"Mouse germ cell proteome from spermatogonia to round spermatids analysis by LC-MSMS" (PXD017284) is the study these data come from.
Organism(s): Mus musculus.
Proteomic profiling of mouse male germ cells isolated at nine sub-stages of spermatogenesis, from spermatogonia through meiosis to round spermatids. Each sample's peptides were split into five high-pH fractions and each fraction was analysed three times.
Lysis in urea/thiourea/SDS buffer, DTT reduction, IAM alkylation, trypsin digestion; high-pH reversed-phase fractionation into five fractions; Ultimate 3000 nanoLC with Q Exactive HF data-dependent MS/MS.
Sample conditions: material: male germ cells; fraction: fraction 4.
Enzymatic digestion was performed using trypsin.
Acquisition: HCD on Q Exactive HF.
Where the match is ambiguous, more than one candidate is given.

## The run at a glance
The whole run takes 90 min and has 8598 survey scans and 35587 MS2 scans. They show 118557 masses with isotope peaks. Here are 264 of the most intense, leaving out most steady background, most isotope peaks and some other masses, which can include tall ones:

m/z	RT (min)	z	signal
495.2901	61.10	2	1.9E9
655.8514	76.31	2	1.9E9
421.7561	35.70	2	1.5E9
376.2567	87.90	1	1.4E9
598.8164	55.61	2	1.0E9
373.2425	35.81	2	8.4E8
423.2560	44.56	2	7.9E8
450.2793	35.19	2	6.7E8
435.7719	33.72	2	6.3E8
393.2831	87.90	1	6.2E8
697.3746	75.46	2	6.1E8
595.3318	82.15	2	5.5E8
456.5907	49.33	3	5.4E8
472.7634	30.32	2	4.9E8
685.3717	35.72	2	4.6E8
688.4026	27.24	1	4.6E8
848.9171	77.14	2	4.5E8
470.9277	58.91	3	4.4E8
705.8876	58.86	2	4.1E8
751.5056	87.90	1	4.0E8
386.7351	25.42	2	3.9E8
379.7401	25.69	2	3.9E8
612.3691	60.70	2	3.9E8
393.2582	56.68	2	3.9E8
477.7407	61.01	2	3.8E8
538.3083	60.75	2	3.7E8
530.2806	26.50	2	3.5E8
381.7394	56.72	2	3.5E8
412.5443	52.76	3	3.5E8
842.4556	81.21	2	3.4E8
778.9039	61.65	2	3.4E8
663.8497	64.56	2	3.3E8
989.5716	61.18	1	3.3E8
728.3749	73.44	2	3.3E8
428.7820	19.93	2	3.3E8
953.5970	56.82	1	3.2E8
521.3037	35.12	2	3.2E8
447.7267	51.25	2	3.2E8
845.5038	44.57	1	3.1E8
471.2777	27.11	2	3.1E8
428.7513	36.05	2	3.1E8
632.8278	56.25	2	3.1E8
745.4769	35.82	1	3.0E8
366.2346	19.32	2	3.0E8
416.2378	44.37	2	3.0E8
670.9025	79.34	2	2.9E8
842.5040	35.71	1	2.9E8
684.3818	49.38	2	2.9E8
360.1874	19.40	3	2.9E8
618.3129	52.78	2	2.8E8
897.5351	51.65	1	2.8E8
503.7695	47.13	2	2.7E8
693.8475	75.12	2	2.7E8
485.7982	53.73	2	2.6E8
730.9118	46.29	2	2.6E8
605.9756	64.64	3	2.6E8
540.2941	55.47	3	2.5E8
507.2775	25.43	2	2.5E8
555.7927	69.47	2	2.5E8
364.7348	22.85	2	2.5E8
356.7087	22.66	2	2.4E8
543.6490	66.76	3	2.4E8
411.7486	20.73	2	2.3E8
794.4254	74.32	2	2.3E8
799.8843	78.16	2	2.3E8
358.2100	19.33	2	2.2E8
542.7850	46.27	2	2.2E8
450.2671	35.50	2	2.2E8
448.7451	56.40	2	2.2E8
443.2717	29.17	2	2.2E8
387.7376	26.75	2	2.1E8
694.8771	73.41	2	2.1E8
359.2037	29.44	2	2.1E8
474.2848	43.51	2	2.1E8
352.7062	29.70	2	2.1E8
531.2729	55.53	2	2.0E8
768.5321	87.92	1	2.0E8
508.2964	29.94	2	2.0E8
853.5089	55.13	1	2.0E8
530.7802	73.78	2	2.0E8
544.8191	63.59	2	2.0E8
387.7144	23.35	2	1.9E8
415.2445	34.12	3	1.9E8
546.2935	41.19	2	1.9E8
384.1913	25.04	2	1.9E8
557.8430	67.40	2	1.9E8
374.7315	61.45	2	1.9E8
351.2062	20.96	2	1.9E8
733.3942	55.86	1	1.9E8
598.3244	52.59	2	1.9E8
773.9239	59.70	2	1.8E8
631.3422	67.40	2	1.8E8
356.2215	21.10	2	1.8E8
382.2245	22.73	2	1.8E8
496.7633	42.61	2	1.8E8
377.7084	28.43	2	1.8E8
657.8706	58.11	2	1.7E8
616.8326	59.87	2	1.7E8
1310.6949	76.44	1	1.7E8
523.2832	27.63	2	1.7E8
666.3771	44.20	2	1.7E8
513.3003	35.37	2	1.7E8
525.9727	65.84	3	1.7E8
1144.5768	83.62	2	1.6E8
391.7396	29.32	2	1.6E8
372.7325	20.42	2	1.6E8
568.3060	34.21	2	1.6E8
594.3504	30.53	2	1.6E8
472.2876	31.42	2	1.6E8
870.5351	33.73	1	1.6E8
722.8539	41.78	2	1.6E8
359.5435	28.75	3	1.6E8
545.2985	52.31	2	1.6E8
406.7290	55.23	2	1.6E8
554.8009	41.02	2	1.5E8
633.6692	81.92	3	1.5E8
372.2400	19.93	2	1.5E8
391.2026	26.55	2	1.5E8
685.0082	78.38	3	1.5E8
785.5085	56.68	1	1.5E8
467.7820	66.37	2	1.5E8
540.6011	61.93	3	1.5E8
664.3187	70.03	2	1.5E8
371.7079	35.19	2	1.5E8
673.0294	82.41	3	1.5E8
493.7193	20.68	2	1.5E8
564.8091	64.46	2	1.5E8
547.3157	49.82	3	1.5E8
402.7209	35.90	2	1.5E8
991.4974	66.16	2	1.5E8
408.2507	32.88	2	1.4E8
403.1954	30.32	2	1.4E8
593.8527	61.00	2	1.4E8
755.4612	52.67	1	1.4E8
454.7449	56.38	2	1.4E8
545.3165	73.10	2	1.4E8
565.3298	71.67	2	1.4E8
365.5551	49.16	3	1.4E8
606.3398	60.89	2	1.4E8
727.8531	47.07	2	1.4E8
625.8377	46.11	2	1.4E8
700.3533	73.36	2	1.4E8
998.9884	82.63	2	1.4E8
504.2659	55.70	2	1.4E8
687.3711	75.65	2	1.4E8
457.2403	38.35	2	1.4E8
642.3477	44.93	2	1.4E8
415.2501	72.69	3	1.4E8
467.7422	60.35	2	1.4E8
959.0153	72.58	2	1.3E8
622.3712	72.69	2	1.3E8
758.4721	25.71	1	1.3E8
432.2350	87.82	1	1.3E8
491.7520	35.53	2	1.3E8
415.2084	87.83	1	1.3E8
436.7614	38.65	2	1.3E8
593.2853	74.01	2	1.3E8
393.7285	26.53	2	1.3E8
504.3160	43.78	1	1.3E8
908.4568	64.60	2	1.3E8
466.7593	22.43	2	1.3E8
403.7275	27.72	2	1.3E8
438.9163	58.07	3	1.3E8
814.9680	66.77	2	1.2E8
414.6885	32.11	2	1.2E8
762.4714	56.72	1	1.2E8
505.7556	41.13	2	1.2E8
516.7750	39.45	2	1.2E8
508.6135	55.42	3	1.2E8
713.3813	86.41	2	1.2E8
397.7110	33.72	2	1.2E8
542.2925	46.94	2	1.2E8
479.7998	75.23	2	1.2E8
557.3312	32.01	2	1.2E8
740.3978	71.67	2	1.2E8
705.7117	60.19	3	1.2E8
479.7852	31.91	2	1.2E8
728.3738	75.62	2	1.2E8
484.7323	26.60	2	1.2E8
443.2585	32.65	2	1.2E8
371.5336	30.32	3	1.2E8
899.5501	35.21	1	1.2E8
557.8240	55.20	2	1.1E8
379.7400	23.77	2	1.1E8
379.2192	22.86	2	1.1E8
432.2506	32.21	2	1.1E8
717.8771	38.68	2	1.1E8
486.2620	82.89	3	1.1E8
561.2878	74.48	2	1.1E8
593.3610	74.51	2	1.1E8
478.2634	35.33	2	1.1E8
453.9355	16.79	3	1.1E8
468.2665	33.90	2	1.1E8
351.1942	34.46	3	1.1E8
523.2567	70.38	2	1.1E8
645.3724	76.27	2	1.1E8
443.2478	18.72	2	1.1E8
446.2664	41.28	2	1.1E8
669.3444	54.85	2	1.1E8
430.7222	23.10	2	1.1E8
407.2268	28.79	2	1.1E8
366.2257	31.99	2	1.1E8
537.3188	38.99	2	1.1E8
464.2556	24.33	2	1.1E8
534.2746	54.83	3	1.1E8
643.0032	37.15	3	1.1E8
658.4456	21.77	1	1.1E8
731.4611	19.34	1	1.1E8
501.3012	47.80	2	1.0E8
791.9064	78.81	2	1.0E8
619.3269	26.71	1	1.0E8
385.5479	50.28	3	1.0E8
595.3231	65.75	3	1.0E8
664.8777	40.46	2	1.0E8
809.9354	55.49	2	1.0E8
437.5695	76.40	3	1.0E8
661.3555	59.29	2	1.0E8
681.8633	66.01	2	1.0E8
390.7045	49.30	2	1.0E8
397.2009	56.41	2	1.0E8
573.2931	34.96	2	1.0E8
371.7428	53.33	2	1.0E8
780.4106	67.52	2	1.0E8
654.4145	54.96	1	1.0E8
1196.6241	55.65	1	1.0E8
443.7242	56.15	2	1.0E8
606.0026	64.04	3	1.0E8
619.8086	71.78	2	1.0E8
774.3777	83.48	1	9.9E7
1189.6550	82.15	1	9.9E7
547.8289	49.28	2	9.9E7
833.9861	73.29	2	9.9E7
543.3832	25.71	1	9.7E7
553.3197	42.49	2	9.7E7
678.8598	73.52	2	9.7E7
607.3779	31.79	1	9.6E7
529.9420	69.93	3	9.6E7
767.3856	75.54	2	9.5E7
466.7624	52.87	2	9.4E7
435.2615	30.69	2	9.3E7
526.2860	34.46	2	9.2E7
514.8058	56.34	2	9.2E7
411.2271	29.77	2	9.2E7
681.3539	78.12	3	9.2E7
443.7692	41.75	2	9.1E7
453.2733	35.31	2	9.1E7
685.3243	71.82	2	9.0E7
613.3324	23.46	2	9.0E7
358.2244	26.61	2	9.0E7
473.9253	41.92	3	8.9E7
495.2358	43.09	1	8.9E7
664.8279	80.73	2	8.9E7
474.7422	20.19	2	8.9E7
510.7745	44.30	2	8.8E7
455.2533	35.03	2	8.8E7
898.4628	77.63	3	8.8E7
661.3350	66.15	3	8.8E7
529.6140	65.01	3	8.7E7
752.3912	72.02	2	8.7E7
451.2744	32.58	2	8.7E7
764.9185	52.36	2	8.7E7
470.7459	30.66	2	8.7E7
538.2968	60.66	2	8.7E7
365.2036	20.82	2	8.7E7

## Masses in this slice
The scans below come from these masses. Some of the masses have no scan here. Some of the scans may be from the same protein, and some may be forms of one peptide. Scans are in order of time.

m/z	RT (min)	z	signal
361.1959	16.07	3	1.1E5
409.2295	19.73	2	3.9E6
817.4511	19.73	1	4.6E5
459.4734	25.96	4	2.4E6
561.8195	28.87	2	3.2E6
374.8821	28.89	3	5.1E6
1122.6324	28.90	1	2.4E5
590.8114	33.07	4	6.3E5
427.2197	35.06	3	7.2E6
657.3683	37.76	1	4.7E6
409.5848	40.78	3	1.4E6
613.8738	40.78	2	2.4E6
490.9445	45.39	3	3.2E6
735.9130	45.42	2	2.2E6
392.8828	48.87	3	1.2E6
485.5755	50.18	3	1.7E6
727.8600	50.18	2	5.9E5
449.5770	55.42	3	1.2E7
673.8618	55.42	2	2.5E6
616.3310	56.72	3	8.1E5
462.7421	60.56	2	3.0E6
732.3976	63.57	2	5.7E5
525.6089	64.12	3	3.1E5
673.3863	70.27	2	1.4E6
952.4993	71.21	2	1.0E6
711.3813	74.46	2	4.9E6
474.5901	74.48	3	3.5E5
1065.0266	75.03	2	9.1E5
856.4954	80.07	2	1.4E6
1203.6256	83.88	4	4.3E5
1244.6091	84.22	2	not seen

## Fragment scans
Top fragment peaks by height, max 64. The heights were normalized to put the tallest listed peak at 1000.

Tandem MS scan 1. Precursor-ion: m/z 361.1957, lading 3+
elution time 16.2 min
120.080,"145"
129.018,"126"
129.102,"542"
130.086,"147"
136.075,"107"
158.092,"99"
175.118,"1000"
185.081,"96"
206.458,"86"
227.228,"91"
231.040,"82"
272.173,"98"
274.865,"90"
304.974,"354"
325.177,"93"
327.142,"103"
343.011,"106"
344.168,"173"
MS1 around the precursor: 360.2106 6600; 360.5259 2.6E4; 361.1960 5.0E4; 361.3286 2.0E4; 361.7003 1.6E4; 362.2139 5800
Peaks accounted for:
ion	m/z
imm F	120.080
b2²⁺	129.102
imm Y	136.075
y1-NH3	158.092
y1	175.118
y2	272.173
Putative peptide: KKYAGDFPR
Confidence: tentative
Source protein: MutS protein homolog 4 (Msh4, Q99MT2), if the peptide is right

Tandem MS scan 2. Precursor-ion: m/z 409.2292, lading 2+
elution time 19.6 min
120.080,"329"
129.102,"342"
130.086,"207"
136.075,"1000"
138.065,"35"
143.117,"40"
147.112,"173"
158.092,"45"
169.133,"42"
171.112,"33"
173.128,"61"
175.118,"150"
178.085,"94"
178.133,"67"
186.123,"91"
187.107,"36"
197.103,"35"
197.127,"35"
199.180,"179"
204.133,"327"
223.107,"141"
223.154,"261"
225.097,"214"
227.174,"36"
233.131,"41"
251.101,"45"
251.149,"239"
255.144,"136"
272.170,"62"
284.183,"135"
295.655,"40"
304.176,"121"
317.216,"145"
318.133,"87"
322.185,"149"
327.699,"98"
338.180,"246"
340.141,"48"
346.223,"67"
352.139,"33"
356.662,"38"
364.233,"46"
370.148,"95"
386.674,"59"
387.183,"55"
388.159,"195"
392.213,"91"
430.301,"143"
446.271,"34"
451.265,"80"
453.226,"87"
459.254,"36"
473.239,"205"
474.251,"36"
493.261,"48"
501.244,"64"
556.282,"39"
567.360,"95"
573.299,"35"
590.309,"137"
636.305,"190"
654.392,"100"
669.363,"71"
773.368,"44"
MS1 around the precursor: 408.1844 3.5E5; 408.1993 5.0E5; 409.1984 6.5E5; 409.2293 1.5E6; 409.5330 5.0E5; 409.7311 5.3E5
Peaks accounted for:
ion	m/z
y1-H2O	129.102
y1-NH3	130.086
imm Y	136.075
y1	147.112
y2-H2O	186.123
y2-NH3	187.107
y2	204.133
a2	223.107
b2	251.101
y5²⁺	284.183
y3	317.216
y6²⁺	327.699
internal SHL	338.180
internal HLI	364.233
b3-H2O	370.148
b3	388.159
y4	430.301
internal SHLI	451.265
b4	501.244
y5	567.360
y6	654.392
Putative peptide: YSHLIGK
Confidence: firm
Source protein: Sperm-associated antigen 7 (Spag7, Q7TNE3)

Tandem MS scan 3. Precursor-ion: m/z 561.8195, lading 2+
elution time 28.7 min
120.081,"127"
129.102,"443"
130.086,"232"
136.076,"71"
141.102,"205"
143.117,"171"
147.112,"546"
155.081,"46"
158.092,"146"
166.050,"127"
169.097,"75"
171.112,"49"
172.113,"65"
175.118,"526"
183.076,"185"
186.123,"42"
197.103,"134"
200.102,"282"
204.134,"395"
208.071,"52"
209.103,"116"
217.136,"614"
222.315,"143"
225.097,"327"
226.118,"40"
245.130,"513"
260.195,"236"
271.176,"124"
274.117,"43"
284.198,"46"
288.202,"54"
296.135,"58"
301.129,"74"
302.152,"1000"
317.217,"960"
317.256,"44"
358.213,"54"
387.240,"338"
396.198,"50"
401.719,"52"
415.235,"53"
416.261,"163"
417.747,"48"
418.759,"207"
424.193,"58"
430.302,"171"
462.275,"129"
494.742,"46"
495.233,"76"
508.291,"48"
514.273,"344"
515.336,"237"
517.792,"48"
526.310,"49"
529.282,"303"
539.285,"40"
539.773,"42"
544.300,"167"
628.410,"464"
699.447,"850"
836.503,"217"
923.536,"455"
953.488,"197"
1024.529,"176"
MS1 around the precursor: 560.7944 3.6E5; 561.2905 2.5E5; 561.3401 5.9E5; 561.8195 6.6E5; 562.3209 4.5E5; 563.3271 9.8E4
Peaks accounted for:
ion	m/z
y1-NH3	158.092
y1	175.118
b2-NH3	183.076
b2	200.102
y2-NH3	271.176
internal ALV	284.198
y2	288.202
internal SHA	296.135
a4	396.198
y3	416.261
y7²⁺	418.759
b4	424.193
y8²⁺	462.275
b5	495.233
y4	515.336
y9-NH3²⁺	517.792
y9²⁺	526.310
y5	628.410
y6	699.447
y7	836.503
y8	923.536
Putative peptide: AQSHALVQLR
Confidence: firm
Source protein: G-patch domain and KOW motifs-containing protein (Gpkow, Q56A08)

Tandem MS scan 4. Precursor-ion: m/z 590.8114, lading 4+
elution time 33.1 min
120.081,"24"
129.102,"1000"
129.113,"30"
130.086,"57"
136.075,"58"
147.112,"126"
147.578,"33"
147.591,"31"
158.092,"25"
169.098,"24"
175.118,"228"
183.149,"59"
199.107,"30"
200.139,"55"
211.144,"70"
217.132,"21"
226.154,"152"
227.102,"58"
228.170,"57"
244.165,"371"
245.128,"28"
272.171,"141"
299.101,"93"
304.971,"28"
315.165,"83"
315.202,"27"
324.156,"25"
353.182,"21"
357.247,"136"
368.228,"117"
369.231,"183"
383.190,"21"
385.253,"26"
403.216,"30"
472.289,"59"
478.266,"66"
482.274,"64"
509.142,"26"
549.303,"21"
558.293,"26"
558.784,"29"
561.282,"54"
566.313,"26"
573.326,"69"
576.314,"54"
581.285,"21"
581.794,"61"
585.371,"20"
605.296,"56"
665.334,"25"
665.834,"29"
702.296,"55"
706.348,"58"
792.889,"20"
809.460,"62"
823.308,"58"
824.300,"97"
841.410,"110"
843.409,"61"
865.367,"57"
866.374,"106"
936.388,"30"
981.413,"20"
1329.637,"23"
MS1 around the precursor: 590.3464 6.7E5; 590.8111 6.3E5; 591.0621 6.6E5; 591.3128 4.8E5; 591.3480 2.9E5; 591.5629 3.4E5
Peaks accounted for:
ion	m/z
imm F	120.081
imm R	129.113
y1-NH3	158.092
y1	175.118
b2-NH3	211.144
b2	228.170
y16³⁺	561.282
y6	605.296
y12²⁺	665.334
y12²⁺ 13C	665.834
y7	706.348
y15²⁺	792.889
y16²⁺	841.410
y8	843.409
y12	1329.637
Putative peptide: VKPKPEPPASPFLEHTSSGQAR
Confidence: good
Source protein: Protoheme IX farnesyltransferase, mitochondrial (Cox10, Q8CFY5)

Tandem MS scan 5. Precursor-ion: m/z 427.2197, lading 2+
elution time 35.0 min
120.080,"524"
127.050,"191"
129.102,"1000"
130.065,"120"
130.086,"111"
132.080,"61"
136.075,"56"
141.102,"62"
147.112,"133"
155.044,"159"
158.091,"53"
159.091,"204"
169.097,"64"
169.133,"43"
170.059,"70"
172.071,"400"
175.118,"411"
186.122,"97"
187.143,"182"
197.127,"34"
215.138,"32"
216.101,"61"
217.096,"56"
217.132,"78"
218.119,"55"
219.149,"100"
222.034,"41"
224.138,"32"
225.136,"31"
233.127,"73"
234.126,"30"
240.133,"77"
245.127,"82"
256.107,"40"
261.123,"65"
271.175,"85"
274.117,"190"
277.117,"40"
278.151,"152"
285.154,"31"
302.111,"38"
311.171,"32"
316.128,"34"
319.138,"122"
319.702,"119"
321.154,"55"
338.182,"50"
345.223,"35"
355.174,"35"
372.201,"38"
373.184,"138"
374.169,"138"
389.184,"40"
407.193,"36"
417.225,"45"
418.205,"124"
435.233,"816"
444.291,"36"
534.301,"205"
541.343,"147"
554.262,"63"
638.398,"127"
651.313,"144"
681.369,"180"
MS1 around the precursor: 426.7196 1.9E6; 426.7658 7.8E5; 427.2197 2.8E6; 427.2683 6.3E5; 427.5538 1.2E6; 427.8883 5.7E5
Peaks accounted for:
ion	m/z
imm F	120.080
imm Y	136.075
b2-NH3	155.044
y1-NH3	158.091
b2	172.071
y1	175.118
b3-NH3	302.111
b3	319.138
y2-NH3	321.154
y2	338.182
y3-H2O	417.225
b4	418.205
y3	435.233
y4	534.301
y5	681.369
Putative peptide: GNFVPYR with an M+1 precursor
Confidence: firm
Source protein: Chromosome-associated kinesin KIF4 (Kif4, P33174)

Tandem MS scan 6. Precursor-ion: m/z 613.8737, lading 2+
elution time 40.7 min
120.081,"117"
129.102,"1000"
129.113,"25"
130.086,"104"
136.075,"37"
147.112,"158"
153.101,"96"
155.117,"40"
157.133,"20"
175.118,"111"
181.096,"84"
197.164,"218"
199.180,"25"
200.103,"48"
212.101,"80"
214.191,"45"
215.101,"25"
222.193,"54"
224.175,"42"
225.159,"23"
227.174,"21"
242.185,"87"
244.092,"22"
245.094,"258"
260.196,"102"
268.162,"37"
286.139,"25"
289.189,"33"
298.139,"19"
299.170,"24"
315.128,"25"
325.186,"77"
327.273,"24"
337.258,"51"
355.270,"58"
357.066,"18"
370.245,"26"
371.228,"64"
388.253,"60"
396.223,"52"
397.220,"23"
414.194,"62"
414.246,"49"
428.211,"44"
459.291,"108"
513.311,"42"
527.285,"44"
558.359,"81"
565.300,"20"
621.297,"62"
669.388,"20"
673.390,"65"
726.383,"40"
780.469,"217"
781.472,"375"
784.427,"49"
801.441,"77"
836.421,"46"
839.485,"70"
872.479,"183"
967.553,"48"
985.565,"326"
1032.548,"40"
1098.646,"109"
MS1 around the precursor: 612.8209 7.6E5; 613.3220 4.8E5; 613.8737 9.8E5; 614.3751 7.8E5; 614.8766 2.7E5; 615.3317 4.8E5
Peaks accounted for:
ion	m/z
y1-H2O	129.102
y1-NH3	130.086
y1	147.112
a2	214.191
b2-H2O	224.175
b2-NH3	225.159
b2	242.185
y2	260.196
internal DVA	286.139
internal VAQ	299.170
internal AQD	315.128
a3	327.273
b3-H2O	337.258
b3	355.270
y3-H2O	370.245
y3-NH3	371.228
y3	388.253
internal AQDV	414.194
internal LAQD	428.211
y4	459.291
y5	558.359
b6	669.388
y6	673.390
y7	801.441
y8	872.479
b9	967.553
y9	985.565
y10	1098.646
Putative peptide: KILAQDVAQLK
Confidence: firm
Source protein: Chromosome-associated kinesin KIF4 (Kif4, P33174)

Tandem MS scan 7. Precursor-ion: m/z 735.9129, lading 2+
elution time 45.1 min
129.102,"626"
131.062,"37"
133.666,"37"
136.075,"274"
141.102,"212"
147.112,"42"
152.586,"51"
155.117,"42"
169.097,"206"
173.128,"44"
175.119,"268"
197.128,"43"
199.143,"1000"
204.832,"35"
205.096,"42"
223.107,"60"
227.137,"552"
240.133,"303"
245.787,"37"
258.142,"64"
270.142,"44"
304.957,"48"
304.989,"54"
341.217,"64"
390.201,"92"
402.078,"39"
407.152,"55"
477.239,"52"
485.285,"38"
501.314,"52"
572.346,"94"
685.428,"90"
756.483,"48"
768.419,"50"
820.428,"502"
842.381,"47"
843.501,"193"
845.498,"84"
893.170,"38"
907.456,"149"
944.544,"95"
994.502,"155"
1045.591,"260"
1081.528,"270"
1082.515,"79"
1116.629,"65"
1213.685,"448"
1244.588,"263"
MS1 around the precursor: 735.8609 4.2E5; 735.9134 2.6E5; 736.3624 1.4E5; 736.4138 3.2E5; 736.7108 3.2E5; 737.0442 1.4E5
Peaks accounted for:
ion	m/z
y1	175.119
b2-H2O	240.133
b2	258.142
internal PAT	270.142
b10-NH3²⁺	477.239
y4	501.314
y5	572.346
y6	685.428
y7	756.483
y8	843.501
y9	944.544
y10	1045.591
y11	1116.629
y12	1213.685
Putative peptide: KEPATTSALALVNR
Confidence: firm
Source protein: Aurora kinase B (Aurkb, O70126)

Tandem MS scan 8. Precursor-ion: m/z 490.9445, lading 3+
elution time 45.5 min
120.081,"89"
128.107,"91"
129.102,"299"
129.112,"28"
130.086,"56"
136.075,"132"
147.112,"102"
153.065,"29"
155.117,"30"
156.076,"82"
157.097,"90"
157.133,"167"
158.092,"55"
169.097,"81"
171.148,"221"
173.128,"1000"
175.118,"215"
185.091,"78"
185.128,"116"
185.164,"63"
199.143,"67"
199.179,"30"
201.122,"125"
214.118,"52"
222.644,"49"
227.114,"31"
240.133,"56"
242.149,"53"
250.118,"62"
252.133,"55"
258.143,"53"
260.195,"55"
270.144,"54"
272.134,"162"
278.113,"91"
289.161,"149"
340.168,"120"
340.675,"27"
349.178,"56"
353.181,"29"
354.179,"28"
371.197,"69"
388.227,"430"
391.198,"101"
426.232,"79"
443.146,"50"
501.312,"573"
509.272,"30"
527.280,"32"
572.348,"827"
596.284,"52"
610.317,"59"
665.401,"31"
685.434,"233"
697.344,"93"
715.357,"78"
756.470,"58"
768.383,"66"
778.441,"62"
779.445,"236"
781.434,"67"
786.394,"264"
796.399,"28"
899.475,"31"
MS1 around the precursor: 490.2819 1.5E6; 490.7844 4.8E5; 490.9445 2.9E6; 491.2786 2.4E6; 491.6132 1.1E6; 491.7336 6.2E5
Same neutral mass as scan 7, in a different charge state and at about the same time. Recurring here: that scan's b2, y1, y4, y5, y6 and y7.
Peaks accounted for:
ion	m/z
imm R	129.112
internal AL-CO	157.133
y1-NH3	158.092
b3-H2O²⁺	169.097
y1	175.118
internal AL	185.128
internal VN	214.118
b2-H2O	240.133
internal PAT-H2O	252.133
b2	258.143
internal PAT	270.144
y2-NH3	272.134
y2	289.161
b7-H2O²⁺	349.178
y3-NH3	371.197
y3	388.227
b4	426.232
y4	501.312
b5-H2O	509.272
b5	527.280
y5	572.348
b6-H2O	610.317
y6	685.434
b7-H2O	697.344
b7	715.357
y7	756.470
b8-H2O	768.383
b8	786.394
b9	899.475
Putative peptide: KEPATTSALALVNR
Confidence: firm
Source protein: Aurora kinase B (Aurkb, O70126)

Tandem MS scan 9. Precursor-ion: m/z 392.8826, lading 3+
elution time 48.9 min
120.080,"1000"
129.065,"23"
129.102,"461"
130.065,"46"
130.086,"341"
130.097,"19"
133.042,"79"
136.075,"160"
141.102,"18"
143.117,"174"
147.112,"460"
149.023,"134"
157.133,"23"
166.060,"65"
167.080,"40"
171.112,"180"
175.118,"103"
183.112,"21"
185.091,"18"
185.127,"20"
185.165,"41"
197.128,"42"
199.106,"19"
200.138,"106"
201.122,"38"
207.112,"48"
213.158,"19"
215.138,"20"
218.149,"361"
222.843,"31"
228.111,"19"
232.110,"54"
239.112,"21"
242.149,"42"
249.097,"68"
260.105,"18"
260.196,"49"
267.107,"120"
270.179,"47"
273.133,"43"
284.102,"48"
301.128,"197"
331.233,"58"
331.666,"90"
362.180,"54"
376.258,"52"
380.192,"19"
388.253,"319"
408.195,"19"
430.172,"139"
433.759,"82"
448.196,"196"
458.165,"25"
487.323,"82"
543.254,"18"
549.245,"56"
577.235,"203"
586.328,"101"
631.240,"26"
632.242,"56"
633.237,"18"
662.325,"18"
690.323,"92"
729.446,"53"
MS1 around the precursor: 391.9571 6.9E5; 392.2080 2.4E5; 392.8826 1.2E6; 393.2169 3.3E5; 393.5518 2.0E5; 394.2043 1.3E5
Peaks accounted for:
ion	m/z
imm F	120.080
y1-H2O	129.102
y1-NH3	130.086
imm Y	136.075
internal GL-CO	143.117
y1	147.112
internal LA-CO	157.133
internal GL	171.112
internal LA	185.127
internal LV-CO	185.165
y2-H2O	200.138
y2-NH3	201.122
internal LV	213.158
y2	218.149
internal HE-CO	239.112
internal GLA	242.149
internal HE-H2O	249.097
internal HE	267.107
internal LVG	270.179
internal YH-CO	273.133
internal YH	301.128
y3	331.233
internal HEL-H2O	362.180
internal HEL	380.192
y4	388.253
internal YHE	430.172
y8²⁺	433.759
b3	448.196
y5	487.323
internal YHEL	543.254
a4	549.245
b4	577.235
a5	662.325
b5	690.323
y7	729.446
Putative peptide: FYHELVGLAK
Confidence: firm
Source protein: Rho GTPase-activating protein 45 (Arhgap45, Q3TBD2)

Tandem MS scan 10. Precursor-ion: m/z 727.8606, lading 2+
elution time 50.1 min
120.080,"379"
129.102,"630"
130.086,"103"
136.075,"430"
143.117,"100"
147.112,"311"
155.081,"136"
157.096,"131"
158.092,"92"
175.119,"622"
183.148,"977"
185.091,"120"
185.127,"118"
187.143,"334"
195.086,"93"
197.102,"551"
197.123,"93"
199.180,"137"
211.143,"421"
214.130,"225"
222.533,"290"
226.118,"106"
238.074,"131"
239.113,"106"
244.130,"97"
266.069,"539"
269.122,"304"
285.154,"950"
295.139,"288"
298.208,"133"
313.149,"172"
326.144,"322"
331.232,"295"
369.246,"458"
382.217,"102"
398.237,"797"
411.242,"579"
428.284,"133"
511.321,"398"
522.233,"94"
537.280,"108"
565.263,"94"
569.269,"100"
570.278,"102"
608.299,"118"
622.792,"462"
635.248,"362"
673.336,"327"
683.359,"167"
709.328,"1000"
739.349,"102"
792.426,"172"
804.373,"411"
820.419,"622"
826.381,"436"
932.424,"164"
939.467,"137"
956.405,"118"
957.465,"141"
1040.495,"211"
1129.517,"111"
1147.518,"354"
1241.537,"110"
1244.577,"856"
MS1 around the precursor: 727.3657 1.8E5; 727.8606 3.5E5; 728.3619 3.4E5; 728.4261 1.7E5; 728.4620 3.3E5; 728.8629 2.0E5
Peaks accounted for:
ion	m/z
imm F	120.080
y1-NH3	158.092
y1	175.119
a2	183.148
b2	211.143
internal PSQ-H2O	295.139
internal PSQ	313.149
y3	411.242
y8-NH3²⁺	522.233
y9-H2O²⁺	565.263
y10²⁺	622.792
y5	673.336
y6	804.373
y7	932.424
y9-H2O	1129.517
y9	1147.518
y10	1244.577
Putative peptide: PLPSQQMFDHVR
Confidence: firm
Source protein: Protein disulfide-isomerase TMX3 (Tmx3, Q8BXZ1)

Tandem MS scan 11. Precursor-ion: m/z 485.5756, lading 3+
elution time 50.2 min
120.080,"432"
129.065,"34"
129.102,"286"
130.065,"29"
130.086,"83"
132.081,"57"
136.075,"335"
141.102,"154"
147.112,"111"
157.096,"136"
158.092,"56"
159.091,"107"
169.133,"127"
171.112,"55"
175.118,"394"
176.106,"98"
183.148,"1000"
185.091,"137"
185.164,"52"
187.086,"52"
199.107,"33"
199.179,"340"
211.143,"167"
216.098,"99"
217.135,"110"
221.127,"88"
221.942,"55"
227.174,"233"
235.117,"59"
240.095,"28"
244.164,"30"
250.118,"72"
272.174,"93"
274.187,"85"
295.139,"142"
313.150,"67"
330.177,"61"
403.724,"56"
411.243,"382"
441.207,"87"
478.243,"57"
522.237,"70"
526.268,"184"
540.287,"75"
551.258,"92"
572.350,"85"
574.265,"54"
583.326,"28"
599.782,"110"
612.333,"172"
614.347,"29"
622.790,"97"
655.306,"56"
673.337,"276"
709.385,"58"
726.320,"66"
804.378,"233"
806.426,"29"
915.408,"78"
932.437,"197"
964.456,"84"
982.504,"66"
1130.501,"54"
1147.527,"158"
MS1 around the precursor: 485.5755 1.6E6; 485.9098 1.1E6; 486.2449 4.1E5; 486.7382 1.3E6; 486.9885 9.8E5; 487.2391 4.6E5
Same neutral mass as scan 10, at another charge and at about the same time. The peaks in common include scan 10's b2, y1, y3, y5, y6, y7, y9 and y10²⁺.
Peaks accounted for:
ion	m/z
imm F	120.080
internal PS-CO	157.096
y1-NH3	158.092
y1	175.118
a2	183.148
internal PS	185.091
b2	211.143
internal SQ	216.098
y2	274.187
internal PSQ-H2O	295.139
internal PSQ	313.150
y3	411.243
internal PSQQ	441.207
y8-NH3²⁺	522.237
y4	526.268
y9²⁺	574.265
y10²⁺	622.790
y5	673.337
y6	804.378
y7-NH3	915.408
y7	932.437
y9-NH3	1130.501
y9	1147.527
Putative peptide: PLPSQQMFDHVR
Confidence: firm
Source protein: Protein disulfide-isomerase TMX3 (Tmx3, Q8BXZ1)

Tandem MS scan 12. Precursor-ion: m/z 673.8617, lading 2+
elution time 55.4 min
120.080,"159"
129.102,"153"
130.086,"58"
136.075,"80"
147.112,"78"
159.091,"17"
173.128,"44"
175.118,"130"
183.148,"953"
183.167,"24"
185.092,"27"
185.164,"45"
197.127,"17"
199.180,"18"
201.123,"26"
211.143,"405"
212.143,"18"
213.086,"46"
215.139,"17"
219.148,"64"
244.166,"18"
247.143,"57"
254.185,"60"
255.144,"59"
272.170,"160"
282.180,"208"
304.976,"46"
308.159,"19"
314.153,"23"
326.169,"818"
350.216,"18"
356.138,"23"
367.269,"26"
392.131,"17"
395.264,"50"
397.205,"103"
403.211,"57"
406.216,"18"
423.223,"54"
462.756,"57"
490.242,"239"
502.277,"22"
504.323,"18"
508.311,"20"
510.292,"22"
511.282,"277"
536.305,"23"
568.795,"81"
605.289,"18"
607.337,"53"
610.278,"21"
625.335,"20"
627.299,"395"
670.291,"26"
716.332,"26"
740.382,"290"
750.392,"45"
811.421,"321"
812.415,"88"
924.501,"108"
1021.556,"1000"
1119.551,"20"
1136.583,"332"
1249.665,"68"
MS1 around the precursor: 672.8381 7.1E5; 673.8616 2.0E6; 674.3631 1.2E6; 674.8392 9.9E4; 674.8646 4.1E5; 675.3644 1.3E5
Peaks accounted for:
ion	m/z
y1	175.118
a2	183.148
internal DP-CO	185.092
b2	211.143
internal DP	213.086
y2-NH3	255.144
y2	272.170
internal PLA	282.180
b3-H2O	308.159
b3	326.169
internal HSM	356.138
internal PLAL	395.264
y7-H2O²⁺	397.205
y3	403.211
y7²⁺	406.216
b4	423.223
y8²⁺	462.756
y4	490.242
y9-H2O²⁺	502.277
a5	508.311
y9²⁺	511.282
b5	536.305
y10²⁺	568.795
b6	607.337
y5-NH3	610.278
y11²⁺	625.335
y5	627.299
y6	740.382
y7	811.421
y8	924.501
y9	1021.556
y10-NH3	1119.551
y10	1136.583
y11	1249.665
Putative peptide: PLDPLALHSMPR
Confidence: firm
Source protein: E3 SUMO-protein ligase PIAS4 (Pias4, Q9JM05)

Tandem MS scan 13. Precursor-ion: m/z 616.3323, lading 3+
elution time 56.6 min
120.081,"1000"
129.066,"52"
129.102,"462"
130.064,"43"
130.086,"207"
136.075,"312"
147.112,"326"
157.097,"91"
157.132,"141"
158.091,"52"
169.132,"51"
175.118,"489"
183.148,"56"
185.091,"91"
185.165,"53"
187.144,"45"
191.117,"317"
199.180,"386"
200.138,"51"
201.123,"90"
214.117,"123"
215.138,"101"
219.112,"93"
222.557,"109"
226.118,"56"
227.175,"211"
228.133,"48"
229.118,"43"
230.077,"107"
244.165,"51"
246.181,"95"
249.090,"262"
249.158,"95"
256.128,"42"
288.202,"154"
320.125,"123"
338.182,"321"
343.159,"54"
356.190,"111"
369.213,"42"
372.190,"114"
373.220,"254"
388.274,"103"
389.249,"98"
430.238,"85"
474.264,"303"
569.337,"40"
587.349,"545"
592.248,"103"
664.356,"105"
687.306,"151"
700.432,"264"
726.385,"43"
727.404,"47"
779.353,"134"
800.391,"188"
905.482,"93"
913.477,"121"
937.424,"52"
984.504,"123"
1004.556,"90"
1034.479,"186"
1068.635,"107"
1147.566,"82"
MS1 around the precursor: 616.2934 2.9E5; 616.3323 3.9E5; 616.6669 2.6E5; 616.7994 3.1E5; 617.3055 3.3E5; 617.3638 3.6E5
Peaks accounted for:
ion	m/z
imm F	120.081
y1-NH3	158.091
y1	175.118
a2	191.117
b2	219.112
internal PSA	256.128
y3-NH3	356.190
internal PSAL	369.213
y3	373.220
y4	474.264
y5-H2O	569.337
y5	587.349
y6	700.432
b7	779.353
b10	1034.479
y10	1068.635
b11	1147.566
Putative peptide: AFSEDKTPSALILTPTR
Confidence: firm
Source protein: Probable ATP-dependent RNA helicase DDX59 (Ddx59, Q9DBN9)
Likely interfering peptide: M(+15.99)TAIIFSDYR/2 at m/z 616.80, with b2 249.090, b3 320.125, y2 338.182, y5 687.306, y6 800.391, y7 913.477, y8 984.504

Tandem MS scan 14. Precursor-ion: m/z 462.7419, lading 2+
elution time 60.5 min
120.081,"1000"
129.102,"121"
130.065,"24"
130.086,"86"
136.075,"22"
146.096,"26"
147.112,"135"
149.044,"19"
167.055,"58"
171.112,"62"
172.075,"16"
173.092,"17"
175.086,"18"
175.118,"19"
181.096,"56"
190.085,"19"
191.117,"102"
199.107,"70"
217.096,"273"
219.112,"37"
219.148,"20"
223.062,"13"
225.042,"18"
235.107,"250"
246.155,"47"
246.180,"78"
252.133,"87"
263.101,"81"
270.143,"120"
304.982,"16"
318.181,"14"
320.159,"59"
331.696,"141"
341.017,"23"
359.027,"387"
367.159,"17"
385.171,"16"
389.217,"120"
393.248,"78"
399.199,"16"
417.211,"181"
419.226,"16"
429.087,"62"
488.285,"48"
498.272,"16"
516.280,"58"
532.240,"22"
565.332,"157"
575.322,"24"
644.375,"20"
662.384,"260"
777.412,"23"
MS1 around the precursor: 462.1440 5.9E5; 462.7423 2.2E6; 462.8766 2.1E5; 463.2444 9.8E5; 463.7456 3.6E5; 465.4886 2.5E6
Peaks accounted for:
ion	m/z
imm F	120.081
y1-H2O	129.102
y1-NH3	130.086
y1	147.112
internal PT-CO	171.112
internal TA	173.092
internal PT-H2O	181.096
internal AF-CO	191.117
internal PT	199.107
internal AF	219.112
a2	235.107
y2	246.180
internal PTA-H2O	252.133
b2	263.101
internal PTA	270.143
internal AFV	318.181
internal TAF	320.159
y6²⁺	331.696
internal DPTA	385.171
y3	393.248
internal PTAF	417.211
internal TAFV	419.226
internal PTAFV	516.280
b5	532.240
y5	565.332
y6-H2O	644.375
y6	662.384
y7	777.412
Putative peptide: FDPTAFVK
Confidence: firm
Source protein: Centrosomal protein CCDC61 (Ccdc61, Q3UJV1)

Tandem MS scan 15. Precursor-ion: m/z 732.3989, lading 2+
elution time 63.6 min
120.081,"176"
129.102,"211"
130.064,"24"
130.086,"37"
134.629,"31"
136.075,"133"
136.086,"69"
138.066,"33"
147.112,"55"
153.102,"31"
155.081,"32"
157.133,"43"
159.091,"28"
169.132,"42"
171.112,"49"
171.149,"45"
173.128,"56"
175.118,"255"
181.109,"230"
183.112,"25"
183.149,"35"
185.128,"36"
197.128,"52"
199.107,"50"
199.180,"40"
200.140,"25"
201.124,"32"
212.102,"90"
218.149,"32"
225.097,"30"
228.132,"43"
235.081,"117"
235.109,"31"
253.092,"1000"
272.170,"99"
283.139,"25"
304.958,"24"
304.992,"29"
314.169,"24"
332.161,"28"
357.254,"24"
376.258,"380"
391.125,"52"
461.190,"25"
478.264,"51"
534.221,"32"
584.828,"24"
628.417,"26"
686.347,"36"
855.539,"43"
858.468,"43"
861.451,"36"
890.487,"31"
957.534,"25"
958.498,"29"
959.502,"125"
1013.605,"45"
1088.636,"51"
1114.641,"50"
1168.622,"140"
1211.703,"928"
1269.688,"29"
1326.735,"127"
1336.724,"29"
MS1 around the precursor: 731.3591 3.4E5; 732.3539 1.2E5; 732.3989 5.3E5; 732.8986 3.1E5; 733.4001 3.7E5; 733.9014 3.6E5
Peaks accounted for:
ion	m/z
internal PT-CO	171.112
y1	175.118
internal PT	199.107
internal NL-CO	200.140
a2	225.097
internal NL	228.132
b2-H2O	235.081
b2	253.092
y5	628.417
y7	855.539
y9	1013.605
y10	1114.641
y11	1211.703
y12	1326.735
Putative peptide: HDPTSANLLQLVR
Confidence: firm
Source protein: Serine/threonine-protein kinase D2 (Prkd2, Q8BZ03)

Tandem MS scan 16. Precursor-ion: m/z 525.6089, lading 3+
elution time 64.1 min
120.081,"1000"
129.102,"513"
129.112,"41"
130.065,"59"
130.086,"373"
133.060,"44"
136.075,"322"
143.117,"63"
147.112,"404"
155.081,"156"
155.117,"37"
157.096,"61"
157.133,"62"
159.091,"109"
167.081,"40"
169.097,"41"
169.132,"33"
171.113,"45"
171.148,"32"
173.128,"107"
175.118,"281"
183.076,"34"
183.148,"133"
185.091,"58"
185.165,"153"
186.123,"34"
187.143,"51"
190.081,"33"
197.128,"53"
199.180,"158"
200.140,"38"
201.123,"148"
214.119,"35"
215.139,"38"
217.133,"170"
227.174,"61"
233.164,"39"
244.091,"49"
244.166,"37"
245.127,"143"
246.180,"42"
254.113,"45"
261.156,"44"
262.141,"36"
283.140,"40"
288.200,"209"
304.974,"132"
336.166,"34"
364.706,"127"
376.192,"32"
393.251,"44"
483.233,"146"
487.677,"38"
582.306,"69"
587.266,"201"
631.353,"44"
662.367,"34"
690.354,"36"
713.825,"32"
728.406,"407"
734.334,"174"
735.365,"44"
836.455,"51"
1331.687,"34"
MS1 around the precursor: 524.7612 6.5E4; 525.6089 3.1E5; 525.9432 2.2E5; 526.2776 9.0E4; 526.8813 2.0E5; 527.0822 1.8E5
Peaks accounted for:
ion	m/z
imm F	120.081
y1-H2O	129.102
y1-NH3	130.086
y1	147.112
internal PS-CO	157.096
internal PS-H2O	167.081
internal SL-CO	173.128
internal PS	185.091
y3²⁺	197.128
internal SL	201.123
a2	217.133
b2	245.127
y2	246.180
internal PTH	336.166
y6²⁺	364.706
y3	393.251
internal PTHF	483.233
internal PSSSLD	587.266
y5	631.353
y6	728.406
b7	734.334
Putative peptide: FPSSSLDIPTHFVK
Confidence: firm
Source protein: DNA polymerase epsilon subunit 2 (Pole2, O54956)

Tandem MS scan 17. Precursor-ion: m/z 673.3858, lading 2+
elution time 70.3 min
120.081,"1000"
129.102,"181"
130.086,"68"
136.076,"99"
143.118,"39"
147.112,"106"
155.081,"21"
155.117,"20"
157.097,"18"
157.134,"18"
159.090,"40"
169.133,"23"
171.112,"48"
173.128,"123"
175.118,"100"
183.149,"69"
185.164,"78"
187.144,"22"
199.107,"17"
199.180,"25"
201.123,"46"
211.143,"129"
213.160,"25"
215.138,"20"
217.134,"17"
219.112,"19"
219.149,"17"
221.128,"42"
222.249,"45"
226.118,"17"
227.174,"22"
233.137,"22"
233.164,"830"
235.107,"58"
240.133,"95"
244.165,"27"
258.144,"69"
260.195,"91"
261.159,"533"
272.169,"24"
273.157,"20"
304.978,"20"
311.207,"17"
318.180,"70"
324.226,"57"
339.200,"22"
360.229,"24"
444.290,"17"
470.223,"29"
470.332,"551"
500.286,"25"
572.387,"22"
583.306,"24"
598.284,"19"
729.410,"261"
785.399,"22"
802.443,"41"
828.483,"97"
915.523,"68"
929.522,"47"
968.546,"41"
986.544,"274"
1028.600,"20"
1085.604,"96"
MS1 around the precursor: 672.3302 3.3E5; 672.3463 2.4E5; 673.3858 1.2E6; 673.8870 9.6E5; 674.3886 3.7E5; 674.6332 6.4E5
Peaks accounted for:
ion	m/z
imm F	120.081
y1-H2O	129.102
y1-NH3	130.086
y1	147.112
internal VG	157.097
internal TV-CO	173.128
internal PL-CO	183.149
internal LV-CO	185.164
internal LI-CO	199.180
internal TV	201.123
internal PL	211.143
internal LV	213.160
internal LI	227.174
a2	233.164
internal VGT-H2O	240.133
internal VGT	258.144
y2	260.195
b2	261.159
internal PLI	324.226
b3	360.229
y4	470.332
b5-H2O	500.286
y7	729.410
y8	828.483
y9	929.522
y10-H2O	968.546
y10	986.544
y11	1085.604
Putative peptide: FLVGTVGSDPLIK
Confidence: firm
Source protein: Kelch-like protein 20 (Klhl20, Q8VCK5)

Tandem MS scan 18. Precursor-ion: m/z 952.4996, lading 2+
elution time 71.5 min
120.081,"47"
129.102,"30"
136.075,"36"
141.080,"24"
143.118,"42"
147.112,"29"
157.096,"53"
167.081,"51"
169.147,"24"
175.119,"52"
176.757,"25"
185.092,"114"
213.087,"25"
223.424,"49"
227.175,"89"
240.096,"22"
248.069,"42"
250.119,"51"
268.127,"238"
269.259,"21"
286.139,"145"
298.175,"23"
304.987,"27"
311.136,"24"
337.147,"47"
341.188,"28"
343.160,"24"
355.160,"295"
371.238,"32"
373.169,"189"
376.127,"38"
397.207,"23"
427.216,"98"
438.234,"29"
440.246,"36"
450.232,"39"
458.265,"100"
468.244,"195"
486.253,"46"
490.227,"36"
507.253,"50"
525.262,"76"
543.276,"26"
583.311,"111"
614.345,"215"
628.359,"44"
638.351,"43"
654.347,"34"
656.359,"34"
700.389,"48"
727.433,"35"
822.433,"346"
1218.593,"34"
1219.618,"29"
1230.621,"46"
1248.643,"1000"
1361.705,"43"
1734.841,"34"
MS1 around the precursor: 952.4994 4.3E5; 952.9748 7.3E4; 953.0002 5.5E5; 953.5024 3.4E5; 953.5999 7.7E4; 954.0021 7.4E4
Peaks accounted for:
ion	m/z
imm F	120.081
y1-H2O	129.102
a2	143.118
y1	147.112
internal PST-H2O	268.127
internal PST	286.139
internal IPS	298.175
internal PSTS	373.169
internal PSLE	427.216
b5-H2O	438.234
internal PSTSI	486.253
b6-H2O	525.262
b6	543.276
y5	583.311
b7-H2O	638.351
y6	654.347
b7	656.359
y8	822.433
y12-H2O	1230.621
y12	1248.643
Putative peptide: GIPSTSIPSLEPAASFTTK
Confidence: good
Source protein: Phosphatase and actin regulator 4 (Phactr4, Q501J7)

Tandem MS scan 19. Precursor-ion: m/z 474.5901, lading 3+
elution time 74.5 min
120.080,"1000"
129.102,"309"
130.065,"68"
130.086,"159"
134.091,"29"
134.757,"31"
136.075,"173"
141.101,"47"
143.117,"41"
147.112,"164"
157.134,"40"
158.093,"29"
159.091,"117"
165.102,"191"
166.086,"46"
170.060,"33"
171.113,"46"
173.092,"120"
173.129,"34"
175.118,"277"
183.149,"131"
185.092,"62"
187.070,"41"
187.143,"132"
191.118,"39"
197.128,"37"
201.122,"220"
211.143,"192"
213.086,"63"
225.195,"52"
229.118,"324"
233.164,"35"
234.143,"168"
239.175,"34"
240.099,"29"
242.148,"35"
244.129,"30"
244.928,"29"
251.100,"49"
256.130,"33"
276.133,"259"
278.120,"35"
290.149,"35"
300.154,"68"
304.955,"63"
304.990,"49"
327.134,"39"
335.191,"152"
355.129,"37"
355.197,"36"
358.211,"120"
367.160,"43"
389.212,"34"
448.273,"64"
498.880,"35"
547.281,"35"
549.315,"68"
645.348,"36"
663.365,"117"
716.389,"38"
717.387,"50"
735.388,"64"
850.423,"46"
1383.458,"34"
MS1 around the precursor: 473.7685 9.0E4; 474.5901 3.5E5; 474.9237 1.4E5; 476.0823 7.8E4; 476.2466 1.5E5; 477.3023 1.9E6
Peaks accounted for:
ion	m/z
imm F	120.080
y1-H2O	129.102
y1-NH3	130.086
y1	147.112
y3-H2O²⁺	159.091
y2	234.143
b2	276.133
internal IGE	300.154
y3	335.191
b3	389.212
y4	448.273
y5	549.315
y6-H2O	645.348
y6	663.365
y7-H2O	716.389
Putative peptide: FQIGELANTLTSK
Confidence: firm
Source protein: Formin-binding protein 4 (Fnbp4, Q6ZQ03)

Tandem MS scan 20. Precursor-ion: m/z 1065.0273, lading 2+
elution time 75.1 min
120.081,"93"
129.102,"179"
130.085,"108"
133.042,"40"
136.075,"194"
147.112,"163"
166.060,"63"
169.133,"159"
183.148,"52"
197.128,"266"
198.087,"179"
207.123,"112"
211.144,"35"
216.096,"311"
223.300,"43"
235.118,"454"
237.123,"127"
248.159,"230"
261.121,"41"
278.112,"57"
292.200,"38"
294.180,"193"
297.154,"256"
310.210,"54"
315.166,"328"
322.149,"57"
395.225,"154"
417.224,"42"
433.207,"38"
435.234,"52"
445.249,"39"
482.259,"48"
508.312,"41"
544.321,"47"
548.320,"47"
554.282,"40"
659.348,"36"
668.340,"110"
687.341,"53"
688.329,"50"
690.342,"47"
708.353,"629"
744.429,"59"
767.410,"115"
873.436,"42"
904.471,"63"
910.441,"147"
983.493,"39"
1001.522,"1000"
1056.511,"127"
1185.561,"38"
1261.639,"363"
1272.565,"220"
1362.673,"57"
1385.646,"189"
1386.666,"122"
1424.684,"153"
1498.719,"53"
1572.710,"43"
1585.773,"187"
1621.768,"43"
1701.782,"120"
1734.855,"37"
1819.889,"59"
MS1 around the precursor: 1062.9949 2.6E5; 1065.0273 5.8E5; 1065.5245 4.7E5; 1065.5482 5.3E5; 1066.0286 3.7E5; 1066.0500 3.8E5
Peaks accounted for:
ion	m/z
imm F	120.081
y1-H2O	129.102
y1-NH3	130.085
imm Y	136.075
y1	147.112
internal PV-CO	169.133
internal PV	197.128
b2-H2O	198.087
b2	216.096
internal YP	261.121
internal GGY	278.112
internal PPV	294.180
b3-H2O	297.154
b3	315.166
y4	482.259
b7-H2O	687.341
b7-NH3	688.329
y6-H2O	690.342
y6	708.353
y8	904.471
y9	1001.522
p-NH3²⁺	1056.511
y11	1261.639
Putative peptide: NTVIGGYYPYPPVPETFSK
Confidence: firm
Source protein: RPA-related protein RADX (Radx, Q8C779)

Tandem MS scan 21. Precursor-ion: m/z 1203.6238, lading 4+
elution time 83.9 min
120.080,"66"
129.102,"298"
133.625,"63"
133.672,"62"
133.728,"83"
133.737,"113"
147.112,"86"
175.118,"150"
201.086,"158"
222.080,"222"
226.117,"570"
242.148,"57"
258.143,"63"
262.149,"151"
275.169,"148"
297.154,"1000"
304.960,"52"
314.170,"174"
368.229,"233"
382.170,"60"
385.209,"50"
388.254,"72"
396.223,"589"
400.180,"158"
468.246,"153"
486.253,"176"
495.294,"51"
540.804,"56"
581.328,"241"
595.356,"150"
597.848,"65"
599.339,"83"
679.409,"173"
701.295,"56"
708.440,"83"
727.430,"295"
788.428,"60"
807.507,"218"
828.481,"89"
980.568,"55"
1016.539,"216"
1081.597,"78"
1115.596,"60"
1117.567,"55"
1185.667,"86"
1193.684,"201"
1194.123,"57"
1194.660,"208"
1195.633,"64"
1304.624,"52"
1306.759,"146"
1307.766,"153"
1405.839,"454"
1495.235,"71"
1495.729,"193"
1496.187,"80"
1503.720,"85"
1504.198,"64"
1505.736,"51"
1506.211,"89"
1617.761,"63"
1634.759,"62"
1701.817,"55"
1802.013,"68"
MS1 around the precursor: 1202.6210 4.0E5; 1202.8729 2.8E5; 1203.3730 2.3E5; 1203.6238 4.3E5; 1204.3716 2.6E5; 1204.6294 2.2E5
Peaks accounted for: -
Putative peptide: no peptide assigned

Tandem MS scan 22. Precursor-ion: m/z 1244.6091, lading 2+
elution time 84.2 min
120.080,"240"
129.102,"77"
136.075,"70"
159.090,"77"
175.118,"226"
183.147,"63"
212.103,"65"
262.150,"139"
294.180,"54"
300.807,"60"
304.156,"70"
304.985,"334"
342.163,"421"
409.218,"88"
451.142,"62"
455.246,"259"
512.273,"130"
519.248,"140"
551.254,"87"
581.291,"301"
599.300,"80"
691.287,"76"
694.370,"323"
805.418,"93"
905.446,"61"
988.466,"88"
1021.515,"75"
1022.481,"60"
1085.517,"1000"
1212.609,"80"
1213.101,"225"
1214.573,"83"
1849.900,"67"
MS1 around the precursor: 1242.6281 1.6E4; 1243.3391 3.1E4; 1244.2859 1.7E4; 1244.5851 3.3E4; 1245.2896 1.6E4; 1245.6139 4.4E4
Peaks accounted for:
ion	m/z
y1	175.118
y2	262.150
b3	342.163
b4	455.246
b5	512.273
y4	519.248
b6-H2O	581.291
b6	599.300
y6	691.287
b7-H2O	694.370
y9	988.466
y10	1085.517
p-CH4SO²⁺	1212.609
p-CH4SO²⁺ 13C	1213.101
Putative peptide: (+42.01)-ADLLGSILSSM(+15.99)EKPPSLGDQESR
Confidence: good
Source protein: Sperm-associated antigen 7 (Spag7, Q7TNE3)

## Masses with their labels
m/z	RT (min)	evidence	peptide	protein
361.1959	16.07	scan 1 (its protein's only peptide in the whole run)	KKYAGDFPR (uncertain)	Msh4, if the peptide is right (rests on one peptide)
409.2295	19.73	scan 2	YSHLIGK	Spag7
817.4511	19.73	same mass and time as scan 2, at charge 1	YSHLIGK	Spag7
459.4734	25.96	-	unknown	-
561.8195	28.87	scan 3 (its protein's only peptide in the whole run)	AQSHALVQLR	Gpkow (rests on one peptide)
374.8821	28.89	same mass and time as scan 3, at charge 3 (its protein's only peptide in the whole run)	AQSHALVQLR	Gpkow (rests on one peptide)
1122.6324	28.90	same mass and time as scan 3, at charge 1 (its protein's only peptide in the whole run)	AQSHALVQLR	Gpkow (rests on one peptide)
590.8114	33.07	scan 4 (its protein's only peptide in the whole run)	VKPKPEPPASPFLEHTSSGQAR	Cox10 (rests on one peptide)
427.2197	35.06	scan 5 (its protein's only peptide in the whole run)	GNFVPYR with an M+1 precursor	Kif4 (rests on one peptide)
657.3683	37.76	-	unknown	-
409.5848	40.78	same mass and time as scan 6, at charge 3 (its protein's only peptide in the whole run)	KILAQDVAQLK	Kif4 (rests on one peptide)
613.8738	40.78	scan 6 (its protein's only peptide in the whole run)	KILAQDVAQLK	Kif4 (rests on one peptide)
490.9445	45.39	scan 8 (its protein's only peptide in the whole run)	KEPATTSALALVNR	Aurkb (rests on one peptide)
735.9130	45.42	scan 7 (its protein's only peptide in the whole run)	KEPATTSALALVNR	Aurkb (rests on one peptide)
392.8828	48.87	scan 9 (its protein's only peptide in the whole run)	FYHELVGLAK	Arhgap45 (rests on one peptide)
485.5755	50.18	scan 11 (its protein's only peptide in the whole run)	PLPSQQMFDHVR	Tmx3 (rests on one peptide)
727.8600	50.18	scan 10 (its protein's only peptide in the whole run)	PLPSQQMFDHVR	Tmx3 (rests on one peptide)
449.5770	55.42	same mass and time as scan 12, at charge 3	PLDPLALHSMPR	Pias4
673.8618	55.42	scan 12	PLDPLALHSMPR	Pias4
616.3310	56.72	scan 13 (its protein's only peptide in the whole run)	AFSEDKTPSALILTPTR	Ddx59 (rests on one peptide)
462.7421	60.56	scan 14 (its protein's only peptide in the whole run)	FDPTAFVK	Ccdc61 (rests on one peptide)
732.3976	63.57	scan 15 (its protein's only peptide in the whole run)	HDPTSANLLQLVR	Prkd2 (rests on one peptide)
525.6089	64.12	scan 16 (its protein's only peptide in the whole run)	FPSSSLDIPTHFVK	Pole2 (rests on one peptide)
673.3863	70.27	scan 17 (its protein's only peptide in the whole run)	FLVGTVGSDPLIK	Klhl20 (rests on one peptide)
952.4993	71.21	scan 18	GIPSTSIPSLEPAASFTTK	Phactr4
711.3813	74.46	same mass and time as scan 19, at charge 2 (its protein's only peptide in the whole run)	FQIGELANTLTSK	Fnbp4 (rests on one peptide)
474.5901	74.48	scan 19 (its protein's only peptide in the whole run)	FQIGELANTLTSK	Fnbp4 (rests on one peptide)
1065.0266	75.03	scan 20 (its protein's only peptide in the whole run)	NTVIGGYYPYPPVPETFSK	Radx (rests on one peptide)
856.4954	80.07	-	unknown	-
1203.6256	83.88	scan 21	unknown	-
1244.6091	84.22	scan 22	(+42.01)-ADLLGSILSSM(+15.99)EKPPSLGDQESR	Spag7

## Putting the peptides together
- Scans 2 and 22: 2 peptides of Sperm-associated antigen 7 (Spag7, Q7TNE3). These scans cover residues 2-24 and 167-173 of its 227 residues.
- Scans 5 and 6: 2 peptides of Chromosome-associated kinesin KIF4 (Kif4, P33174). These scans cover residues 284-290 and 773-783 of its 1231 residues.